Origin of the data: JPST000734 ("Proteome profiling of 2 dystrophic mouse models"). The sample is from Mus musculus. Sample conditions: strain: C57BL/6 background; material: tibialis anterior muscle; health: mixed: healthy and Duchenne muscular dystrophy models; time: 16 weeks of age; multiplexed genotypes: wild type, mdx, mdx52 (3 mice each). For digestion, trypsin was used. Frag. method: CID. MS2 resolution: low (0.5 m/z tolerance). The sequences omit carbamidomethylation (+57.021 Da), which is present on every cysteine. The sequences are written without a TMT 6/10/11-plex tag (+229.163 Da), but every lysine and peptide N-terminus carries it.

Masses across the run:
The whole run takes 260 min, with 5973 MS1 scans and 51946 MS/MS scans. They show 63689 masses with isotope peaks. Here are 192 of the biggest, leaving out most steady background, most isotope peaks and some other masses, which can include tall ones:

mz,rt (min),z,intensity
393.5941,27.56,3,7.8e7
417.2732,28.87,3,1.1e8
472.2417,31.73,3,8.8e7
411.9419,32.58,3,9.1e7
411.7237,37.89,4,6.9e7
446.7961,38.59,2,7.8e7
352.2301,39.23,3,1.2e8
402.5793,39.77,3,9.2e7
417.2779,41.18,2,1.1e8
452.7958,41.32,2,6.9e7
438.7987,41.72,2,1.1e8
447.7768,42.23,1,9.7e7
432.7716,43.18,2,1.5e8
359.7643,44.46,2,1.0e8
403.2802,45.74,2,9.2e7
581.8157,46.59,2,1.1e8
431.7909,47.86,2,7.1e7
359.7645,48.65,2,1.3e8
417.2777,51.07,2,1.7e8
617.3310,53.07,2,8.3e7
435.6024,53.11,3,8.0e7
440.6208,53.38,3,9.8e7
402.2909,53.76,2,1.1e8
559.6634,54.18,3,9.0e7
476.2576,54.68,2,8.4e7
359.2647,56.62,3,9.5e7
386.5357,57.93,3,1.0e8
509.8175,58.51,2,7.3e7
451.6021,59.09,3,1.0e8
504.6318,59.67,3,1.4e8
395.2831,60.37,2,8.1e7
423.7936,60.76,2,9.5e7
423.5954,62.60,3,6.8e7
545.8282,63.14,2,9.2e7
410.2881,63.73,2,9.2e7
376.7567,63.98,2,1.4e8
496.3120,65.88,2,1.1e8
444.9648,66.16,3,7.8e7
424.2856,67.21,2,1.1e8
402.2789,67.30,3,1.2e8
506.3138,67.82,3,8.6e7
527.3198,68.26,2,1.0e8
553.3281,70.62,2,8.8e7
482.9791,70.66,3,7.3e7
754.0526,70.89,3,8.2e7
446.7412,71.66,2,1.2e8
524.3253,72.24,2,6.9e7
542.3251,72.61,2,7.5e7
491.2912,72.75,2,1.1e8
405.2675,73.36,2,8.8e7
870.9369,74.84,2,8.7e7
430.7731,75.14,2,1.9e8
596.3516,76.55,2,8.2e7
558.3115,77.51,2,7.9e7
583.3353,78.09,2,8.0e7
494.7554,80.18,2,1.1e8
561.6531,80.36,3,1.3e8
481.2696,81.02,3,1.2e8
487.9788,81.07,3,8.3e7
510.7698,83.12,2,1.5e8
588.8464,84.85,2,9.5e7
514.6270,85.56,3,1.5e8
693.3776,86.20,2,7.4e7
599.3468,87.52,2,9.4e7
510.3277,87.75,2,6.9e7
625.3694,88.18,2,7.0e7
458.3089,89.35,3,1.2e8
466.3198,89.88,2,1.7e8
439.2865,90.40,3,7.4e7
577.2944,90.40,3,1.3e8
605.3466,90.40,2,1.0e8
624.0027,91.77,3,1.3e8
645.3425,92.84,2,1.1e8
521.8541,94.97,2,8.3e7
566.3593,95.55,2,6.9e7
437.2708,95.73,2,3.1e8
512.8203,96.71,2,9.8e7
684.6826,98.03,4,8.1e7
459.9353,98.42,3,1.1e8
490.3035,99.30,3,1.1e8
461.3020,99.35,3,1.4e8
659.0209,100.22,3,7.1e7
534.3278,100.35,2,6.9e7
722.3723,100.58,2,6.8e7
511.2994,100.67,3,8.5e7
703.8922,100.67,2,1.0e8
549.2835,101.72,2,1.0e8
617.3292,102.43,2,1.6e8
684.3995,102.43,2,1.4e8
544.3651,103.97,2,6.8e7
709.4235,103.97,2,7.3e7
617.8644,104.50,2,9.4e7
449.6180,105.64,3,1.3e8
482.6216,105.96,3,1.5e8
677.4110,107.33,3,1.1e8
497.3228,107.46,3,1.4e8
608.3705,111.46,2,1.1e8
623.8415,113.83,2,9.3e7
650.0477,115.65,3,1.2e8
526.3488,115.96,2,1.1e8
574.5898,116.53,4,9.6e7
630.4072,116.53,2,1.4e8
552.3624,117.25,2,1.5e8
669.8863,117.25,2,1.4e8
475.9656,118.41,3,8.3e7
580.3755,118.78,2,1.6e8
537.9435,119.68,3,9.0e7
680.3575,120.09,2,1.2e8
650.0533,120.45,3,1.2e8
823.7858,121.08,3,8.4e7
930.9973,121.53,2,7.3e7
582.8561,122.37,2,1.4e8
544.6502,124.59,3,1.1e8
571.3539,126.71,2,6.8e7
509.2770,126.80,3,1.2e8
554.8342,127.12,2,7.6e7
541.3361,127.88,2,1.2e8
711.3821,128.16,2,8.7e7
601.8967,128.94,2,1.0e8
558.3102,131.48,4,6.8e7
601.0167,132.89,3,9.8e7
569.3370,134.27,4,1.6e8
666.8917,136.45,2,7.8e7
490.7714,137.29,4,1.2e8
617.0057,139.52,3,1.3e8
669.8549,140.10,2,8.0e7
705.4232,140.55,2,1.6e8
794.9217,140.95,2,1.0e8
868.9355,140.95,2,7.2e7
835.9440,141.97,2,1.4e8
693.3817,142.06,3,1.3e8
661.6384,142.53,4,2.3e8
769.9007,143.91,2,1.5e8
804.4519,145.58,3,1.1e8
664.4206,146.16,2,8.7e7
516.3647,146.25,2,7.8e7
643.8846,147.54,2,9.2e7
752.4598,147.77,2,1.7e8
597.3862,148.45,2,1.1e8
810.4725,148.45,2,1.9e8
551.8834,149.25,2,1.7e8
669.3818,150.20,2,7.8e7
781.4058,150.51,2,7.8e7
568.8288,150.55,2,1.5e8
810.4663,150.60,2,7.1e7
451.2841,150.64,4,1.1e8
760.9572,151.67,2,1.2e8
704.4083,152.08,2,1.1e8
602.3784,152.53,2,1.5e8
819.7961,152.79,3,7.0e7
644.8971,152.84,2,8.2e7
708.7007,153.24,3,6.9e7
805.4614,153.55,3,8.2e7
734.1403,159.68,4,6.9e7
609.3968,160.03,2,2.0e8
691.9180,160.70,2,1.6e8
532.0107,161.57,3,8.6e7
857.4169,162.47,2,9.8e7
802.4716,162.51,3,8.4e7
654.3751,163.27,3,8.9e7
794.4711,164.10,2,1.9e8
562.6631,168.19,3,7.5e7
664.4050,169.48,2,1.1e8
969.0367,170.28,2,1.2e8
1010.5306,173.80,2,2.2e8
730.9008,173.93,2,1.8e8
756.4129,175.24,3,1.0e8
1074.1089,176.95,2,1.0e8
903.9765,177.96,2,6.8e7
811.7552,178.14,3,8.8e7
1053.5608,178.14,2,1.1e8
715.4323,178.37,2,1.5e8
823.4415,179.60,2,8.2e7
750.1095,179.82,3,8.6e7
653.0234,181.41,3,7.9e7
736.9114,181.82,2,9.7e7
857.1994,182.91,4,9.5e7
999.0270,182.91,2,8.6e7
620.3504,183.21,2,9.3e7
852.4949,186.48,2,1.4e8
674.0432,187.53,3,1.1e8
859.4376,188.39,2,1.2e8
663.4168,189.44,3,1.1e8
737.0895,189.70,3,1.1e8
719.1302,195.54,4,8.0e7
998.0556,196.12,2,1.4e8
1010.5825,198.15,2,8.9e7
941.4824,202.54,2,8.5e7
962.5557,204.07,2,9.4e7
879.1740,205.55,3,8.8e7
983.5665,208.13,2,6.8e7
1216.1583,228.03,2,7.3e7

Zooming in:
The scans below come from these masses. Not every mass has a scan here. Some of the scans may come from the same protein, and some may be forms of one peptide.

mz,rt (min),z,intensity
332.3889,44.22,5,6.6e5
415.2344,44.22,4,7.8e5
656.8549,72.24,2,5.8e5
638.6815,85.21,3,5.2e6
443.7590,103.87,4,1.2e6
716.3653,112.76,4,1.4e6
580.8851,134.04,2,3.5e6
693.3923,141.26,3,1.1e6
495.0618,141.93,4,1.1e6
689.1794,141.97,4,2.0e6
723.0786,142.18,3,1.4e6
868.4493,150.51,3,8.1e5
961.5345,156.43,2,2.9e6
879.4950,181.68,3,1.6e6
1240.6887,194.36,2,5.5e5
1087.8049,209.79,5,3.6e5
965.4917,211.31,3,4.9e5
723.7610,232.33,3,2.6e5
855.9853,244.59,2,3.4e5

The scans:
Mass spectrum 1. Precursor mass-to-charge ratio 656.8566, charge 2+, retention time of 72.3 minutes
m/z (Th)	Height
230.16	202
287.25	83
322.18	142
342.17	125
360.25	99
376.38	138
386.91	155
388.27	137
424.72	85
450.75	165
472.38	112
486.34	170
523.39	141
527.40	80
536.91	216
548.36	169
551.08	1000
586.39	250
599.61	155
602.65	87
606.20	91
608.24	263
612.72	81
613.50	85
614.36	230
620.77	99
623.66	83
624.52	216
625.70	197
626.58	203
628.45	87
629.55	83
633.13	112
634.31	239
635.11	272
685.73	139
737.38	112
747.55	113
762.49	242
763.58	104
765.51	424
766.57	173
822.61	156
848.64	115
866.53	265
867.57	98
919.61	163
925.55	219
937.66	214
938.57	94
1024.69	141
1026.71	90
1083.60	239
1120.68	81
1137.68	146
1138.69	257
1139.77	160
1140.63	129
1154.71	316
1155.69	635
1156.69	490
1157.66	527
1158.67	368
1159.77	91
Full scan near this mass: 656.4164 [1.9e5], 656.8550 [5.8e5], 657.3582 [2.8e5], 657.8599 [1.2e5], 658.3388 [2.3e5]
Annotated peaks:
| m/z | ion |
|---|---|
| 376.38 | y3 +SNR |
| 548.36 | y5 +TA |
| 762.49 | y7 +TI |
| 925.55 | y8 +Y |
| 1026.71 | y9 +T |
| 287.25 | b1 +G |
| 388.27 | b2 +T |
| 765.51 | b5 +YTI |
| 866.53 | b6 +T |
| 937.66 | b7 +A |
| 1024.69 | b8 +S |
| 1138.69 | b9 +N |
| 634.31 | b4-18 |
| 747.55 | b5-18 |
| 919.61 | b7-18 |
| 1120.68 | b9-18 |
| 360.25 | a2 |
| 523.39 | a3 |
| 763.58 | y7 isotope |
| 766.57 | b5 isotope |
| 867.57 | b6 isotope |
| 938.57 | b7 isotope |
| 1139.77 | b9 isotope |
First choice: GTYTITASNR
Match confidence: 99%

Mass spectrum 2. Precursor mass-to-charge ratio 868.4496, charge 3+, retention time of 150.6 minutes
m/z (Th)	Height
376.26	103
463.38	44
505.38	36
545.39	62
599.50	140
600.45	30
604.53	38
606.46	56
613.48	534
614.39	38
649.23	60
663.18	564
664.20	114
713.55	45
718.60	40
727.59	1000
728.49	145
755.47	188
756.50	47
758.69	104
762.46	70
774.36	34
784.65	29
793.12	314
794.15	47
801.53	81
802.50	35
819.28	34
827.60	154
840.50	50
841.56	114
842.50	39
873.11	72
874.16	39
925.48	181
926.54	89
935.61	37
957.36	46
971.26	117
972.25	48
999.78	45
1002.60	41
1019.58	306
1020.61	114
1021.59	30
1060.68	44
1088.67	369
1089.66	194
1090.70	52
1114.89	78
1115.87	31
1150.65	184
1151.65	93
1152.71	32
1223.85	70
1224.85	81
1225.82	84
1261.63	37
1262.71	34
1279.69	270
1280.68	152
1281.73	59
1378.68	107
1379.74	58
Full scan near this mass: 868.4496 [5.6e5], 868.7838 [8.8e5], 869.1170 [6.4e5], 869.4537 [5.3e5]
Annotated peaks:
| m/z | ion |
|---|---|
| 376.26 | y1 +K |
| 505.38 | y2 +E |
| 606.46 | y3 +T |
| 762.46 | y5 +VG |
| 1019.58 | y7 +CP |
| 1150.65 | y8 +M |
| 1279.69 | y9 +E |
| 1378.68 | y10 +V |
| 758.69 | y11^2 +H |
| 545.39 | b4 |
| 755.47 | b6 +PI |
| 1088.67 | b9 +IGY |
| 1225.82 | b10 +H |
| 613.48 | b10^2 |
| 663.18 | b11^2 +V |
| 727.59 | b12^2 +E |
| 793.12 | b13^2 +M |
| 873.11 | b14^2 +C |
| 971.26 | b16^2 +PV |
| 841.56 | y6-18 |
| 1002.60 | y7-17 |
| 1261.63 | y9-18 |
| 1060.68 | a9 |
| 756.50 | b6 isotope |
| 1020.61 | y7 isotope |
| 1089.66 | b9 isotope |
| 1151.65 | y8 isotope |
| 1280.68 | y9 isotope |
| 1379.74 | y10 isotope |
First choice: NGGSPIIGYHVEMCPVGTEK
Match confidence: 99%

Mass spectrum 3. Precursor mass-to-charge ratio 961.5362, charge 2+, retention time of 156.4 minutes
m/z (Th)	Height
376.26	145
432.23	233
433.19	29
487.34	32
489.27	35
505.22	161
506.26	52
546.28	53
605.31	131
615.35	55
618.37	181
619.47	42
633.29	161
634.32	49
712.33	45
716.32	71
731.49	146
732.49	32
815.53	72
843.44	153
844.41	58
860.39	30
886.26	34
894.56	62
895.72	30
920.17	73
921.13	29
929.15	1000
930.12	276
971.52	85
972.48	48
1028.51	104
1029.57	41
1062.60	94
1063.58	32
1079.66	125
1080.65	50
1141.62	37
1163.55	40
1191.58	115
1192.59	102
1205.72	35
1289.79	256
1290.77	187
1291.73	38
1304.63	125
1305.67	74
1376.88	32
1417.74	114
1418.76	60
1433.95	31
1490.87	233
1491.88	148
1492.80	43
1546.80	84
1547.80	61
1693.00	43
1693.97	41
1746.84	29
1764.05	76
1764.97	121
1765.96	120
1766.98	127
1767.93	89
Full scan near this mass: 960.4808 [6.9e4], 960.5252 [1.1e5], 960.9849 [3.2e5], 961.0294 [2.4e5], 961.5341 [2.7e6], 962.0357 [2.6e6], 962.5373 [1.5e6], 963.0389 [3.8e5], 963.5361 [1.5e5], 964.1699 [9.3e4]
Annotated peaks:
| m/z | ion |
|---|---|
| 376.26 | y1 +K |
| 505.22 | y2 +E |
| 618.37 | y3 +I |
| 731.49 | y4 +I |
| 894.56 | y5 +Y |
| 1079.66 | y7 +QG |
| 1289.79 | y9 +PI |
| 1376.88 | y10 +S |
| 1433.95 | y11 +G |
| 1490.87 | y12 +G |
| 432.23 | b2 +SD |
| 489.27 | b3 +G |
| 546.28 | b4 +G |
| 633.29 | b5 +S |
| 843.44 | b7 +PI |
| 971.52 | b8 +Q |
| 1028.51 | b9 +G |
| 1191.58 | b10 +Y |
| 1304.63 | b11 +I |
| 1417.74 | b12 +I |
| 1546.80 | b13 +E |
| 487.34 | y2-18 |
| 1062.60 | y7-17 |
| 615.35 | b5-18 |
| 712.33 | b6-18 |
| 605.31 | a5 |
| 815.53 | a7 |
| 1163.55 | a10 |
| 433.19 | b2 isotope |
| 506.26 | y2 isotope |
| 619.47 | y3 isotope |
| 634.32 | b5 isotope |
| 732.49 | y4 isotope |
| 844.41 | b7 isotope |
| 895.72 | y5 isotope |
| 972.48 | b8 isotope |
| 1029.57 | b9 isotope |
| 1063.58 | y7-17 isotope |
| 1080.65 | y7 isotope |
| 1192.59 | b10 isotope |
| 1290.77 | y9 isotope |
| 1305.67 | b11 isotope |
| 1418.76 | b12 isotope |
| 1491.88 | y12 isotope |
| 1547.80 | b13 isotope |
First choice: SDGGSPIQGYIIEK
Match confidence: 99%

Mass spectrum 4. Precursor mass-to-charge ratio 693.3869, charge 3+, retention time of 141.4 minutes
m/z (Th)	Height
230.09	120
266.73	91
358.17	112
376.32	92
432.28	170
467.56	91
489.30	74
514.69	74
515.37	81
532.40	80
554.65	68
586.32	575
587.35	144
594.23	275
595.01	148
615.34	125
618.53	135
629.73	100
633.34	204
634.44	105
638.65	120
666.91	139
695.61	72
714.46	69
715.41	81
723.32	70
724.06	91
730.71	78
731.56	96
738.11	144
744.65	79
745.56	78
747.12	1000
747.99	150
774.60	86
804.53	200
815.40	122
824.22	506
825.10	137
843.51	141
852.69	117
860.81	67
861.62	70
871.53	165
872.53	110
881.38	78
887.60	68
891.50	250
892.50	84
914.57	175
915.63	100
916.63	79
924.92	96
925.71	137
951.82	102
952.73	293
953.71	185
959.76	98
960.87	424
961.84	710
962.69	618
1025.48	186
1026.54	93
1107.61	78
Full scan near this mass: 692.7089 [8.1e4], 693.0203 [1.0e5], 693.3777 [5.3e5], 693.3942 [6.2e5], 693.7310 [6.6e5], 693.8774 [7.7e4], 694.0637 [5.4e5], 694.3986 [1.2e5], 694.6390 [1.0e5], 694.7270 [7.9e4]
Against scan 3, this peptide measures about 156.08 Da heavier. Recurring here: that scan's b2, b3, b5 and b7. Moved by the same mass: that scan's y1 to 532.40 (y2 here), y3 to 774.60 (y4 here), y4 to 887.60 (y5 here).
Annotated peaks:
| m/z | ion |
|---|---|
| 532.40 | y2 +KR |
| 266.73 | y2^2 |
| 774.60 | y4 +IE |
| 887.60 | y5 +I |
| 1107.61 | y7 +GY |
| 554.65 | y7^2 |
| 618.53 | y8^2 +Q |
| 723.32 | y10^2 +PI |
| 824.22 | y13^2 +GGS |
| 881.38 | y14^2 +D |
| 432.28 | b2 +SD |
| 489.30 | b3 +G |
| 633.34 | b5 +GS |
| 843.51 | b7 +PI |
| 952.73 | b14^2 |
| 714.46 | y10-18^2 |
| 615.34 | b5-18 |
| 634.44 | b5 isotope |
First choice: SDGGSPIQGYIIEKR
Match confidence: 90%

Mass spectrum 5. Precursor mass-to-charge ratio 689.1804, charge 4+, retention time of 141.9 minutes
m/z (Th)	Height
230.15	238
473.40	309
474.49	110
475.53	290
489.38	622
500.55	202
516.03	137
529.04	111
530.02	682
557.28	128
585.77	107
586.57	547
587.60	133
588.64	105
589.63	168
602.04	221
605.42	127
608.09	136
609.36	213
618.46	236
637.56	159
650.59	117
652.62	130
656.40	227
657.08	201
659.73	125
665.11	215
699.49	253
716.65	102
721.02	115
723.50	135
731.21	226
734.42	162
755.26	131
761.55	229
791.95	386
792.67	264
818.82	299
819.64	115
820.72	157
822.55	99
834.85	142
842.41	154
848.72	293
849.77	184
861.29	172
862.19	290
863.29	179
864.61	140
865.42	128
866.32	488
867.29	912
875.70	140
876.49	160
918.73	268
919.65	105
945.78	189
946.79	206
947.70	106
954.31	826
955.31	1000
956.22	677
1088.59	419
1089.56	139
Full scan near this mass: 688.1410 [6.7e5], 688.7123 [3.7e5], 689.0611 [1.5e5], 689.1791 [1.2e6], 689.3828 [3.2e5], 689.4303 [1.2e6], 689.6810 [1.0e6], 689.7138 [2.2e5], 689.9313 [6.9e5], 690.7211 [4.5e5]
Annotated peaks:
| m/z | ion |
|---|---|
| 473.40 | y2 +PK |
| 699.49 | y4 +PE |
| 608.09 | y7^2 +TGK |
| 791.95 | y11^2 |
| 848.72 | y12^2 +L |
| 609.36 | y13^3 +E |
| 818.82 | y17^3 |
| 530.02 | b6^2 |
| 586.57 | b7^2 +L |
| 721.02 | b10^2 +PAT |
| 761.55 | b11-18^2 or b16^3 |
| 474.49 | y2 isotope |
First choice: AGTKIELPATVTGKPEPK
Match confidence: 99%

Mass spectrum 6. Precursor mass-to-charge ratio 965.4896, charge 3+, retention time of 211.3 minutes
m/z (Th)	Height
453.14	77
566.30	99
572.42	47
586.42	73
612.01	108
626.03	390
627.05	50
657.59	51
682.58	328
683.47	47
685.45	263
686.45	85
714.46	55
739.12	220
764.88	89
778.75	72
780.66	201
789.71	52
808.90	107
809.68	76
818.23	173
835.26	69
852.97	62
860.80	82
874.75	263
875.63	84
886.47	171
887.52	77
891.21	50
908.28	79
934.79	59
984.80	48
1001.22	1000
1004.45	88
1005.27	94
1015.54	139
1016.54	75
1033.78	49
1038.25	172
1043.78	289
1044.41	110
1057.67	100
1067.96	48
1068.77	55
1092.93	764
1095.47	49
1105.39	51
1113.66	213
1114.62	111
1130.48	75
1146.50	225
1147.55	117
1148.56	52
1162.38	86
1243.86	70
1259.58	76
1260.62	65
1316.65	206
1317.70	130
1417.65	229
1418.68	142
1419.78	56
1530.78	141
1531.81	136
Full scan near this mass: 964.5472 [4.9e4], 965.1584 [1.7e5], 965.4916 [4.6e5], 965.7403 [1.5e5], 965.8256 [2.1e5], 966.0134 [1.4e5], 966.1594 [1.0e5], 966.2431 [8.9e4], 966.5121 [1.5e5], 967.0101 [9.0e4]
Annotated peaks:
| m/z | ion |
|---|---|
| 572.42 | y4 |
| 886.47 | y7 +GQE |
| 1015.54 | y8 +E |
| 1146.50 | y9 +M |
| 1259.58 | y10 +L |
| 1316.65 | y11 +G |
| 1417.65 | y12 +T |
| 1530.78 | y13 +L |
| 891.21 | y15^2 +HL |
| 586.42 | b4 |
| 685.45 | b5 +V |
| 1113.66 | b9 |
| 626.03 | b10^2 +H |
| 682.58 | b11^2 +L |
| 739.12 | b12^2 +L |
| 818.23 | b14^2 +TG |
| 874.75 | b15^2 +L |
| 1004.45 | b17^2 +ME |
| 780.66 | b13-18^2 |
| 808.90 | b14-18^2 |
| 686.45 | b5 isotope |
| 887.52 | y7 isotope |
| 1016.54 | y8 isotope |
| 1114.62 | b9 isotope |
| 1147.55 | y9 isotope |
| 1260.62 | y10 isotope |
| 1317.70 | y11 isotope |
| 1418.68 | y12 isotope |
| 1531.81 | y13 isotope |
First choice: VAEGVPTTEHLLTGLMEGQEYSFR at M+1
Match confidence: 80%
Alternative assignments: VAEGVPTTEHLLTGLMEGQ[Deamidated]EYSFR [5%]; something else [15%]
The 1 Da shift has two readings: isotope or deamidation.

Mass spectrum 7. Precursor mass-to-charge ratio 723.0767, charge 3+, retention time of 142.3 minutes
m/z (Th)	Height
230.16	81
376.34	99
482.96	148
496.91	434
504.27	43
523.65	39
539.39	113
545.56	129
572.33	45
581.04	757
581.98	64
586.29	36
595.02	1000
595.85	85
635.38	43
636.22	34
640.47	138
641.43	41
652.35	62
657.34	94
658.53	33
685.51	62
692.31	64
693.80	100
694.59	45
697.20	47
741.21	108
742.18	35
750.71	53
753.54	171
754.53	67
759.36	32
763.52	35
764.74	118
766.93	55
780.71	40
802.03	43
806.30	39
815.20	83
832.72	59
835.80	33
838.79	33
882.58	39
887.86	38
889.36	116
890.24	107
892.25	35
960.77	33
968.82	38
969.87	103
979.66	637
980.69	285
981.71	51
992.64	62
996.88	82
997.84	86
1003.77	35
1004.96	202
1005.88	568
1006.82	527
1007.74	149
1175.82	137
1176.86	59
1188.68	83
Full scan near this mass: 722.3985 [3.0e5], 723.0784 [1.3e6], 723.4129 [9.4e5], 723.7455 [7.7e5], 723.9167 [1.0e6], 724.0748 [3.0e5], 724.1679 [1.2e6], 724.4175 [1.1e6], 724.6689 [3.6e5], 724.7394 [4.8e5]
Annotated peaks:
| m/z | ion |
|---|---|
| 376.34 | y1 +K |
| 539.39 | y2 +Y |
| 640.47 | y3 +T |
| 753.54 | y4 +L |
| 882.58 | y5 +E |
| 979.66 | y6 +P |
| 1175.82 | y8 +PV |
| 832.72 | y10^2 +MK |
| 889.36 | y11^2 +N |
| 504.27 | b2 +CN |
| 635.38 | b3 +M |
| 992.64 | b4 +K |
| 496.91 | b4^2 |
| 545.56 | b5^2 +P |
| 1188.68 | b6 +V |
| 595.02 | b6^2 |
| 764.74 | b9^2 +PEL |
| 815.20 | b10^2 +T |
| 641.43 | y3 isotope |
| 754.53 | y4 isotope |
| 980.69 | y6 isotope |
| 1176.86 | y8 isotope |
First choice: CNMKPVPELTYK
Match confidence: 99%

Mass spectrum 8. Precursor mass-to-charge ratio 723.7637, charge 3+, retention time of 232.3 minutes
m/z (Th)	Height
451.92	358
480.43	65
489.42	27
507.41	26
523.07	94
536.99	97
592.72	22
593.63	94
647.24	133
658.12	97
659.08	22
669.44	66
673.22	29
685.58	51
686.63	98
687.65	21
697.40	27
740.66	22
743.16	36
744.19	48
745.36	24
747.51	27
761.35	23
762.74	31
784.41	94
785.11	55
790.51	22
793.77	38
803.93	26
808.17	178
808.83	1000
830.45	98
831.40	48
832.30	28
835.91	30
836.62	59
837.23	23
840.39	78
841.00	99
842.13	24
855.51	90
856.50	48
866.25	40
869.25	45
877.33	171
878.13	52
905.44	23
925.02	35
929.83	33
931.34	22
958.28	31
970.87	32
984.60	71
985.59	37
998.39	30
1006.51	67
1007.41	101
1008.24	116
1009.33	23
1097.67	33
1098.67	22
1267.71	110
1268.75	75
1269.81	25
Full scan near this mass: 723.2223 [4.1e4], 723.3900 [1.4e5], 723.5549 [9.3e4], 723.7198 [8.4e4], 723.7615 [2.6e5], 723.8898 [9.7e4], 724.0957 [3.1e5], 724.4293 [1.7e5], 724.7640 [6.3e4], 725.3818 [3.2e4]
Annotated peaks:
| m/z | ion |
|---|---|
| 855.51 | y7 |
| 984.60 | y8 +E |
| 1097.67 | y9 +L |
| 1267.71 | y11 +GL |
| 451.92 | b4^2 |
| 536.99 | b6^2 +GL |
| 593.63 | b7^2 +L |
| 658.12 | b8^2 +E |
| 686.63 | b9^2 +G |
| 743.16 | b10^2 +L |
| 784.41 | b11-18^2 |
| 856.50 | y7 isotope |
| 985.59 | y8 isotope |
| 1098.67 | y9 isotope |
| 1268.75 | y11 isotope |
First choice: TKVDGLLEGLTYVFR
Match confidence: 99%

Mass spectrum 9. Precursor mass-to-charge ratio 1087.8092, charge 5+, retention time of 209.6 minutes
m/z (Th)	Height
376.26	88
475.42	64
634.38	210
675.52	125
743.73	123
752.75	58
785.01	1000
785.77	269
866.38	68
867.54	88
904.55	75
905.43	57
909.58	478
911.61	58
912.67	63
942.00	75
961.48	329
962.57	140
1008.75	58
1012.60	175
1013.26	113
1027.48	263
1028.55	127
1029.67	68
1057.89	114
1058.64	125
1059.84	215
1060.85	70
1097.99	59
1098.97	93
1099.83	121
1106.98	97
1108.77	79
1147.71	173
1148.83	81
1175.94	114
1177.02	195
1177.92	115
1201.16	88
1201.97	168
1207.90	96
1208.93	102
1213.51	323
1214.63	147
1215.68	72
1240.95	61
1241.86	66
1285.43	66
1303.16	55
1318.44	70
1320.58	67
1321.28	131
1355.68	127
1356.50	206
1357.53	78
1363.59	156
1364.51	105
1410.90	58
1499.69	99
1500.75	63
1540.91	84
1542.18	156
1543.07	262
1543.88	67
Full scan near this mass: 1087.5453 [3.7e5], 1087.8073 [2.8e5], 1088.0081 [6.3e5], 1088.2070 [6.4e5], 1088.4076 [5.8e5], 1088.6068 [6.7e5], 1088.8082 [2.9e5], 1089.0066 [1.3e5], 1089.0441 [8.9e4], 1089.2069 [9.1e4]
Annotated peaks:
| m/z | ion |
|---|---|
| 376.26 | y1 +K |
| 475.42 | y2 +V |
| 1108.77 | y8 |
| 1207.90 | y9 +V |
| 1059.84 | y15^2 |
| 1201.16 | y18^2 +APD |
| 1355.68 | y21^2 +PPD |
| 1542.18 | y24^2 +PFE |
| 743.73 | b10^2 |
| 1177.02 | b16^2 |
| 785.01 | b16^3 |
| 1363.59 | b19^2 +PFE |
| 1012.60 | b22^3 +PPD |
| 1106.98 | b25^3 +APD |
First choice: FGPGPPCVSKPLLAKDPFEPPDAPDKPIVEDVTSNSMLVK
Match confidence: 90%

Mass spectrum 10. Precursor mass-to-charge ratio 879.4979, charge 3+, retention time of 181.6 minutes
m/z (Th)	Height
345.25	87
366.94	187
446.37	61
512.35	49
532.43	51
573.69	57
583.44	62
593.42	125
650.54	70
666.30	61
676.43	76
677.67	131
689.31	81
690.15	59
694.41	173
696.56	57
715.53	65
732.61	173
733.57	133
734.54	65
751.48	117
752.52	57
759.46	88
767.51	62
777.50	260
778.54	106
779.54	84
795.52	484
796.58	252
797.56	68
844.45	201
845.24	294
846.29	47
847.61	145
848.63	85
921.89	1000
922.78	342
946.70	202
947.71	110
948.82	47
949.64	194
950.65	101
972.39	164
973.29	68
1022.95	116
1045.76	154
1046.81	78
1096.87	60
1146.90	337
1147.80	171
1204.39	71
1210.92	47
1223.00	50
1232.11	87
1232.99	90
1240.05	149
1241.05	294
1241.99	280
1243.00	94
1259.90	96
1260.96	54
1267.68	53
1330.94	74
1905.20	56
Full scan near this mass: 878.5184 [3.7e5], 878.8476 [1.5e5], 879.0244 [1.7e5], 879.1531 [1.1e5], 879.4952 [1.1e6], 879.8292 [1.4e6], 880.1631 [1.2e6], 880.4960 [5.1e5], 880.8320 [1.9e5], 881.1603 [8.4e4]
Annotated peaks:
| m/z | ion |
|---|---|
| 532.43 | y2 +KR |
| 732.61 | y4 +VT |
| 366.94 | y4^2 |
| 847.61 | y5 +D |
| 946.70 | y6 +V |
| 1045.76 | y7 +V |
| 1259.90 | y9 +LT |
| 1330.94 | y10 +A |
| 666.30 | y10^2 |
| 844.45 | y13^2 +PPY |
| 921.89 | y15^2 +PG |
| 972.39 | y16^2 +T |
| 1022.95 | y17^2 +T |
| 345.25 | b1 +D |
| 446.37 | b2 +T |
| 593.42 | b3 +F |
| 694.41 | b4 +T |
| 795.52 | b5 +T |
| 949.64 | b7 +PG |
| 689.31 | b11^2 |
| 1905.20 | b16 |
| 1232.11 | b19^2 +VTK |
| 715.53 | y4-17 |
| 676.43 | b4-18 |
| 777.50 | b5-18 |
| 1223.00 | b19-18^2 |
| 767.51 | a5 |
| 1146.90 | y8 or y19^2 |
| 778.54 | b5-18 isotope |
| 848.63 | y5 isotope |
| 947.71 | y6 isotope |
| 950.65 | b7 isotope |
| 1046.81 | y7 isotope |
| 1260.96 | y9 isotope |
First choice: DTFTTPGPPYALTVVDVTKR
Match confidence: 99%

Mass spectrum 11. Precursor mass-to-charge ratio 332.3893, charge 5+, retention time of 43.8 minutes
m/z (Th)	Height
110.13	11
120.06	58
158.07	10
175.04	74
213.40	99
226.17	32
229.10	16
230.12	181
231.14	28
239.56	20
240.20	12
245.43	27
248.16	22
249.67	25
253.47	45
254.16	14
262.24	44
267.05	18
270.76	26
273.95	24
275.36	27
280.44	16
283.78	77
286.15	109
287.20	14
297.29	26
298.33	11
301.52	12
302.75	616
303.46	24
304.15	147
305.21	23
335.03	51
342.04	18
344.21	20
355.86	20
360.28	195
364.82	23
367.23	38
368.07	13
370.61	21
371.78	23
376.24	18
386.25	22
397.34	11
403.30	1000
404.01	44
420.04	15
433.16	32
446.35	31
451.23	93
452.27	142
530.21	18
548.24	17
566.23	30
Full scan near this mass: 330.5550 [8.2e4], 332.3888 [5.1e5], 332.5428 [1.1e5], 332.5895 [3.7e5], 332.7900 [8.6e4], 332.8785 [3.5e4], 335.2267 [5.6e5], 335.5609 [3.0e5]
Annotated peaks:
| m/z | ion |
|---|---|
| 175.04 | y1 +R |
| 304.15 | y2 +E |
| 451.23 | y3 +F |
| 566.23 | y4 +D |
| 283.78 | y4^2 |
| 386.25 | b1 +R |
| 403.30 | b6^3 |
| 452.27 | b7^3 +F |
| 286.15 | y2-18 |
| 433.16 | y3-18 |
| 120.06 | imm(F) |
First choice: RHDKPDFER
Match confidence: 99%

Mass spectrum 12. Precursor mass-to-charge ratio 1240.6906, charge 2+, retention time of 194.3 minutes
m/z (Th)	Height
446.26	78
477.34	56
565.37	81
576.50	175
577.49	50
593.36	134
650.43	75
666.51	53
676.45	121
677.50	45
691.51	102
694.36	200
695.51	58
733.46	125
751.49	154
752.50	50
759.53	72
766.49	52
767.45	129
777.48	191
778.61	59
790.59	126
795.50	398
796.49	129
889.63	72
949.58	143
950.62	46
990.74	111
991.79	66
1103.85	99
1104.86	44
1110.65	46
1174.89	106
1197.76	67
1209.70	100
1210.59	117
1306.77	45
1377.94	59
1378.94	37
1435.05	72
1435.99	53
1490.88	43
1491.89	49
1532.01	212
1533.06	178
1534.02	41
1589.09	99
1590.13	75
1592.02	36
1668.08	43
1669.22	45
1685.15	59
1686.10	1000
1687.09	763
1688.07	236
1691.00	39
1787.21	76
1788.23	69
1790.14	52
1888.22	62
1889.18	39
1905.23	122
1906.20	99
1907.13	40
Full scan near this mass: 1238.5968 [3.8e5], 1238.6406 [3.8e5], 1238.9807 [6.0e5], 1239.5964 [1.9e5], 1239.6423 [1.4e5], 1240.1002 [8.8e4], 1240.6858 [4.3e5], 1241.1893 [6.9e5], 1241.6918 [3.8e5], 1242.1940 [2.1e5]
Relative to scan 10, this peptide measures about 156.11 Da lighter. The peaks in common include scan 10's b2, b3, b4, b5, b7 and b16. Shifted by that mass: that scan's y4 to 576.50 (y3 here), y5 to 691.51 (y4 here), y6 to 790.59 (y5 here), y7 to 889.63 (y6 here), y9 to 1103.85 (y8 here).
Annotated peaks:
| m/z | ion |
|---|---|
| 477.34 | y2 +TK |
| 576.50 | y3 +V |
| 691.51 | y4 +D |
| 790.59 | y5 +V |
| 889.63 | y6 +V |
| 990.74 | y7 +T |
| 1103.85 | y8 +L |
| 1174.89 | y9 +A |
| 1435.05 | y11 +PY |
| 1532.01 | y12 +P |
| 766.49 | y12^2 |
| 1589.09 | y13 +G |
| 1686.10 | y14 +P |
| 1787.21 | y15 +T |
| 1888.22 | y16 +T |
| 446.26 | b2 +DT |
| 593.36 | b3 +F |
| 694.36 | b4 +T |
| 795.50 | b5 +T |
| 949.58 | b7 +PG |
| 1306.77 | b10 +PPY |
| 1377.94 | b11 +A |
| 1490.88 | b12 +L |
| 1592.02 | b13 +T |
| 1691.00 | b14 +V |
| 1790.14 | b15 +V |
| 1905.23 | b16 +D |
| 1668.08 | y14-18 |
| 676.45 | b4-18 |
| 777.48 | b5-18 |
| 565.37 | a3 |
| 666.51 | a4 |
| 767.45 | a5 |
| 577.49 | y3 isotope |
| 677.50 | b4-18 isotope |
| 695.51 | b4 isotope |
| 778.61 | b5-18 isotope |
| 796.49 | b5 isotope |
| 950.62 | b7 isotope |
| 991.79 | y7 isotope |
| 1104.86 | y8 isotope |
| 1378.94 | b11 isotope |
| 1435.99 | y11 isotope |
| 1491.89 | b12 isotope |
| 1533.06 | y12 isotope |
| 1590.13 | y13 isotope |
| 1669.22 | y14-18 isotope |
| 1687.09 | y14 isotope |
| 1788.23 | y15 isotope |
| 1889.18 | y16 isotope |
| 1906.20 | b16 isotope |
First choice: DTFTTPGPPYALTVVDVTK
Match confidence: 99%

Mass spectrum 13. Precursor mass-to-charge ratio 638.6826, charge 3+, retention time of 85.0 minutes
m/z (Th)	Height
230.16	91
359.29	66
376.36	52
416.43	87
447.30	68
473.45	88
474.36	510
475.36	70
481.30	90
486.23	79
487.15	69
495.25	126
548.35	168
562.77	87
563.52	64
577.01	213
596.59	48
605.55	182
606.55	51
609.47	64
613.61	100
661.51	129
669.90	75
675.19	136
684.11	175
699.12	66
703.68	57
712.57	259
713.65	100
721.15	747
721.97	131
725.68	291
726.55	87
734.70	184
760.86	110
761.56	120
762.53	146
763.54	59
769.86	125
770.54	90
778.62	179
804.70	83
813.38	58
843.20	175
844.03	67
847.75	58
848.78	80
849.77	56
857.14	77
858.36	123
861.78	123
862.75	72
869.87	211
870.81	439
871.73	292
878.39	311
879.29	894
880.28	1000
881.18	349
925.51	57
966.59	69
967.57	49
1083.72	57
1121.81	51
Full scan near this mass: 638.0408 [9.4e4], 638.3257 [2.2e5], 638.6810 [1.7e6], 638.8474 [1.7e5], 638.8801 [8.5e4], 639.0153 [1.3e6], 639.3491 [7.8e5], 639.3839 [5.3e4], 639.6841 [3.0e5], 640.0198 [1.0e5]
Relative to scan 1, the neutral mass is about 601.33 Da heavier. Recurring here: that scan's y3, y5, y7 and y8.
Annotated peaks:
| m/z | ion |
|---|---|
| 376.36 | y3 +SNR |
| 447.30 | y4 +A |
| 548.35 | y5 +T |
| 661.51 | y6 +I |
| 762.53 | y7 +T |
| 925.51 | y8 +Y |
| 1083.72 | y10 +GT |
| 721.15 | y11^2 +K |
| 481.30 | y11^3 |
| 778.62 | y12^2 +D |
| 474.36 | b2 +ED |
| 416.43 | b3^2 +K |
| 495.25 | b5^2 +GT |
| 577.01 | b6^2 +Y |
| 684.11 | b8^2 +TI |
| 734.70 | b9^2 +T |
| 870.81 | b12^2 +ASN |
| 675.19 | b8-18^2 |
| 725.68 | b9-18^2 |
| 804.70 | b11-18^2 |
| 861.78 | b12-18^2 |
| 475.36 | b2 isotope |
| 763.54 | y7 isotope |
First choice: EDKGTYTITASNR
Match confidence: 99%

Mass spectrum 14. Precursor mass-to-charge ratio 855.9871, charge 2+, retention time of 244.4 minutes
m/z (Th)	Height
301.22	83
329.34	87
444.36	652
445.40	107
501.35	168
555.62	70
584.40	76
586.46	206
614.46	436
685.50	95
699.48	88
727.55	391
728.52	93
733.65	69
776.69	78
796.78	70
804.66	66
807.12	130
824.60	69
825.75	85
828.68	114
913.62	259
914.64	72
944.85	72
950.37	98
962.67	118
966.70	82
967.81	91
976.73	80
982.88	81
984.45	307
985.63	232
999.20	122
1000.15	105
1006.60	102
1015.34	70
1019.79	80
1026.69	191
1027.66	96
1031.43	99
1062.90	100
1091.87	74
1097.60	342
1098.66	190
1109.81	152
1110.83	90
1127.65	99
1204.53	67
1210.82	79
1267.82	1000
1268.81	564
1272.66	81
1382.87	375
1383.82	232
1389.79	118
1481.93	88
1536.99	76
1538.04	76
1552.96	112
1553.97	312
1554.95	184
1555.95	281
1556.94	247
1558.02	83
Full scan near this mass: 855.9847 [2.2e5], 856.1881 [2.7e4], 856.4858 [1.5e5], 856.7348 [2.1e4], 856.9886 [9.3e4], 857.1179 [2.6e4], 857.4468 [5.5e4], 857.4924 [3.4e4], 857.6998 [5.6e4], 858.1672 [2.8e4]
Compared with scan 8, the neutral mass is about 458.31 Da lighter. Shared peaks include scan 8's y8, y9 and y11.
Annotated peaks:
| m/z | ion |
|---|---|
| 584.40 | y4 |
| 685.50 | y5 +T |
| 984.45 | y8 +EGL |
| 1097.60 | y9 +L |
| 1210.82 | y10 +L |
| 1267.82 | y11 +G |
| 1382.87 | y12 +D |
| 329.34 | b1 +V |
| 444.36 | b2 +D |
| 501.35 | b3 +G |
| 614.46 | b4 +L |
| 727.55 | b5 +L |
| 913.62 | b7 +EG |
| 1026.69 | b8 +L |
| 1127.65 | b9 +T |
| 1389.79 | b11 +YV |
| 1536.99 | b12 +F |
| 1109.81 | b9-18 |
| 301.22 | a1 |
| 586.46 | a4 |
| 699.48 | a5 |
| 445.40 | b2 isotope |
| 728.52 | b5 isotope |
| 914.64 | b7 isotope |
| 985.63 | y8 isotope |
| 1027.66 | b8 isotope |
| 1098.66 | y9 isotope |
| 1110.83 | b9-18 isotope |
| 1268.81 | y11 isotope |
| 1383.82 | y12 isotope |
| 1538.04 | b12 isotope |
First choice: VDGLLEGLTYVFR
Match confidence: 99%

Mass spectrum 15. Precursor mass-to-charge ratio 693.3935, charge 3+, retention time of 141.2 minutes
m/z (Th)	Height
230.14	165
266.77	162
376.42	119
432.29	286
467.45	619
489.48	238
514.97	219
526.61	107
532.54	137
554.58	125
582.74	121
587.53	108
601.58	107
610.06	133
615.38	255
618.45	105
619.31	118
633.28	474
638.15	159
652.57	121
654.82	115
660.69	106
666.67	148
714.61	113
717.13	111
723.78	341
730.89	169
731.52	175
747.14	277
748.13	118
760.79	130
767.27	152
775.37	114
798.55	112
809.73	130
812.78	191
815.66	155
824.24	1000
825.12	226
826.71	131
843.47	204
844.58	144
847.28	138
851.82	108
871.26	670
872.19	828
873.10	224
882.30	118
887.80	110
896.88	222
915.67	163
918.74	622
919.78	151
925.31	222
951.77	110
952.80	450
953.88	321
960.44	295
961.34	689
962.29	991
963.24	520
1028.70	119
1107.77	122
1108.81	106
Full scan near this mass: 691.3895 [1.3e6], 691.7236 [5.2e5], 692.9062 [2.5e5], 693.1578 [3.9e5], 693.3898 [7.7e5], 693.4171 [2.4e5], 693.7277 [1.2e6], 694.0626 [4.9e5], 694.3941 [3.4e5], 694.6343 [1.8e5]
Same precursor as scan 4 and at about the same time. The peaks in common include that scan's y2, y2^2, y5, y7, y7^2, y8^2, y10^2 and y13^2.
Annotated peaks:
| m/z | ion |
|---|---|
| 532.54 | y2 +KR |
| 266.77 | y2^2 |
| 887.80 | y5 +IIE |
| 1107.77 | y7 +GY |
| 554.58 | y7^2 |
| 618.45 | y8^2 +Q |
| 723.78 | y10^2 +PI |
| 767.27 | y11^2 +S |
| 824.24 | y13^2 +GG |
| 432.29 | b2 +SD |
| 489.48 | b3 +G |
| 633.28 | b5 +GS |
| 843.47 | b7 +PI |
| 1028.70 | b9 +QG |
| 514.97 | b9^2 |
| 952.80 | b14^2 |
| 615.38 | b5-18 |
| 587.53 | b10-18^2 |
| 1108.81 | y7 isotope |
First choice: SDGGSPIQGYIIEKR
Match confidence: 99%

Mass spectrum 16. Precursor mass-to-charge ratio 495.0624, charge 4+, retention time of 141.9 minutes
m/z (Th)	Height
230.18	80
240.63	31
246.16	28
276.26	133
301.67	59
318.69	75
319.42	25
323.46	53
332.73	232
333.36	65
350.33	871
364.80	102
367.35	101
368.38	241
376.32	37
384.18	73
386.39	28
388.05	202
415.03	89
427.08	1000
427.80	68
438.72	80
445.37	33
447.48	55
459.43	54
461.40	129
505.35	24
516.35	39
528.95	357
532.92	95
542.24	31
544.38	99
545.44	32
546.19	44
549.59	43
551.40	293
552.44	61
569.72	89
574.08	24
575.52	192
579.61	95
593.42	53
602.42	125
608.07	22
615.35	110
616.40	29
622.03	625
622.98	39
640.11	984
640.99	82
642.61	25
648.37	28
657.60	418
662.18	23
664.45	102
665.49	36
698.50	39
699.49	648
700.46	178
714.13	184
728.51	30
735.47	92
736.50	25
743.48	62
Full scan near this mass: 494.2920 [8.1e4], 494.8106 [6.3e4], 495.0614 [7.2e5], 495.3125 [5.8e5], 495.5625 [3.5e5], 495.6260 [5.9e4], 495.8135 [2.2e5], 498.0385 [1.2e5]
Annotated peaks:
| m/z | ion |
|---|---|
| 376.32 | y1 +K |
| 505.35 | y2 +E |
| 602.42 | y3 +P |
| 699.49 | y4 +P |
| 350.33 | y4^2 |
| 528.95 | y5^2 +K |
| 622.03 | y6^2 +W |
| 415.03 | y6^3 |
| 657.60 | y7^2 +A |
| 714.13 | y8^2 +I |
| 367.35 | b1 +H |
| 551.40 | b3 +IA |
| 276.26 | b3^2 |
| 664.45 | b4 +I |
| 332.73 | b4^2 |
| 735.47 | b5 +A |
| 368.38 | b5^2 |
| 461.40 | b6^2 +W |
| 640.11 | b7^2 +K |
| 427.08 | b7^3 |
| 552.44 | b3 isotope |
| 665.49 | b4 isotope |
| 700.46 | y4 isotope |
| 736.50 | b5 isotope |
First choice: HIAIAWKPPEK
Match confidence: 99%

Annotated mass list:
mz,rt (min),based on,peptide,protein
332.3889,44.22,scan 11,RHDKPDFER,Ttn
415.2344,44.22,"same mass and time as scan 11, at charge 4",RHDKPDFER,Ttn
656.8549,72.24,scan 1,GTYTITASNR,Ttn
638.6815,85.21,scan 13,EDKGTYTITASNR,Ttn
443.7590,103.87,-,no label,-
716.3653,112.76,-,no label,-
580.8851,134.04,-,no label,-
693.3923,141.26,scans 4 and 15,SDGGSPIQGYIIEKR,Ttn
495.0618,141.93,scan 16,HIAIAWKPPEK,Ttn
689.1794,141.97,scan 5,AGTKIELPATVTGKPEPK,Ttn
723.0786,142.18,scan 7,CNMKPVPELTYK,Ttn
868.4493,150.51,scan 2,NGGSPIIGYHVEMCPVGTEK,Ttn
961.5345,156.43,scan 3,SDGGSPIQGYIIEK,Ttn
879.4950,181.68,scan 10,DTFTTPGPPYALTVVDVTKR,Ttn
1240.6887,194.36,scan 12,DTFTTPGPPYALTVVDVTK,Ttn
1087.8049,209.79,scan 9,FGPGPPCVSKPLLAKDPFEPPDAPDKPIVEDVTSNSMLVK,Ttn
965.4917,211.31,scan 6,VAEGVPTTEHLLTGLMEGQEYSFR at M+1 (uncertain),Ttn
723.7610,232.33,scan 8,TKVDGLLEGLTYVFR,Ttn
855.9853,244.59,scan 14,VDGLLEGLTYVFR,Ttn

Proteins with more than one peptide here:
- Scans 1, 2, 3, 4, 5, 6, 7, 8, 9, 10, 11, 12, 13, 14, 15 and 16: 15 peptides of Titin (Ttn, A2ASS6). These scans cover residues 15130-15141, 15493-15510, 15822-15845, 15968-15987, 16089-16119, 16672-16711, 16750-16764, 17109-17132 and 17259-17271 of its 35213 residues.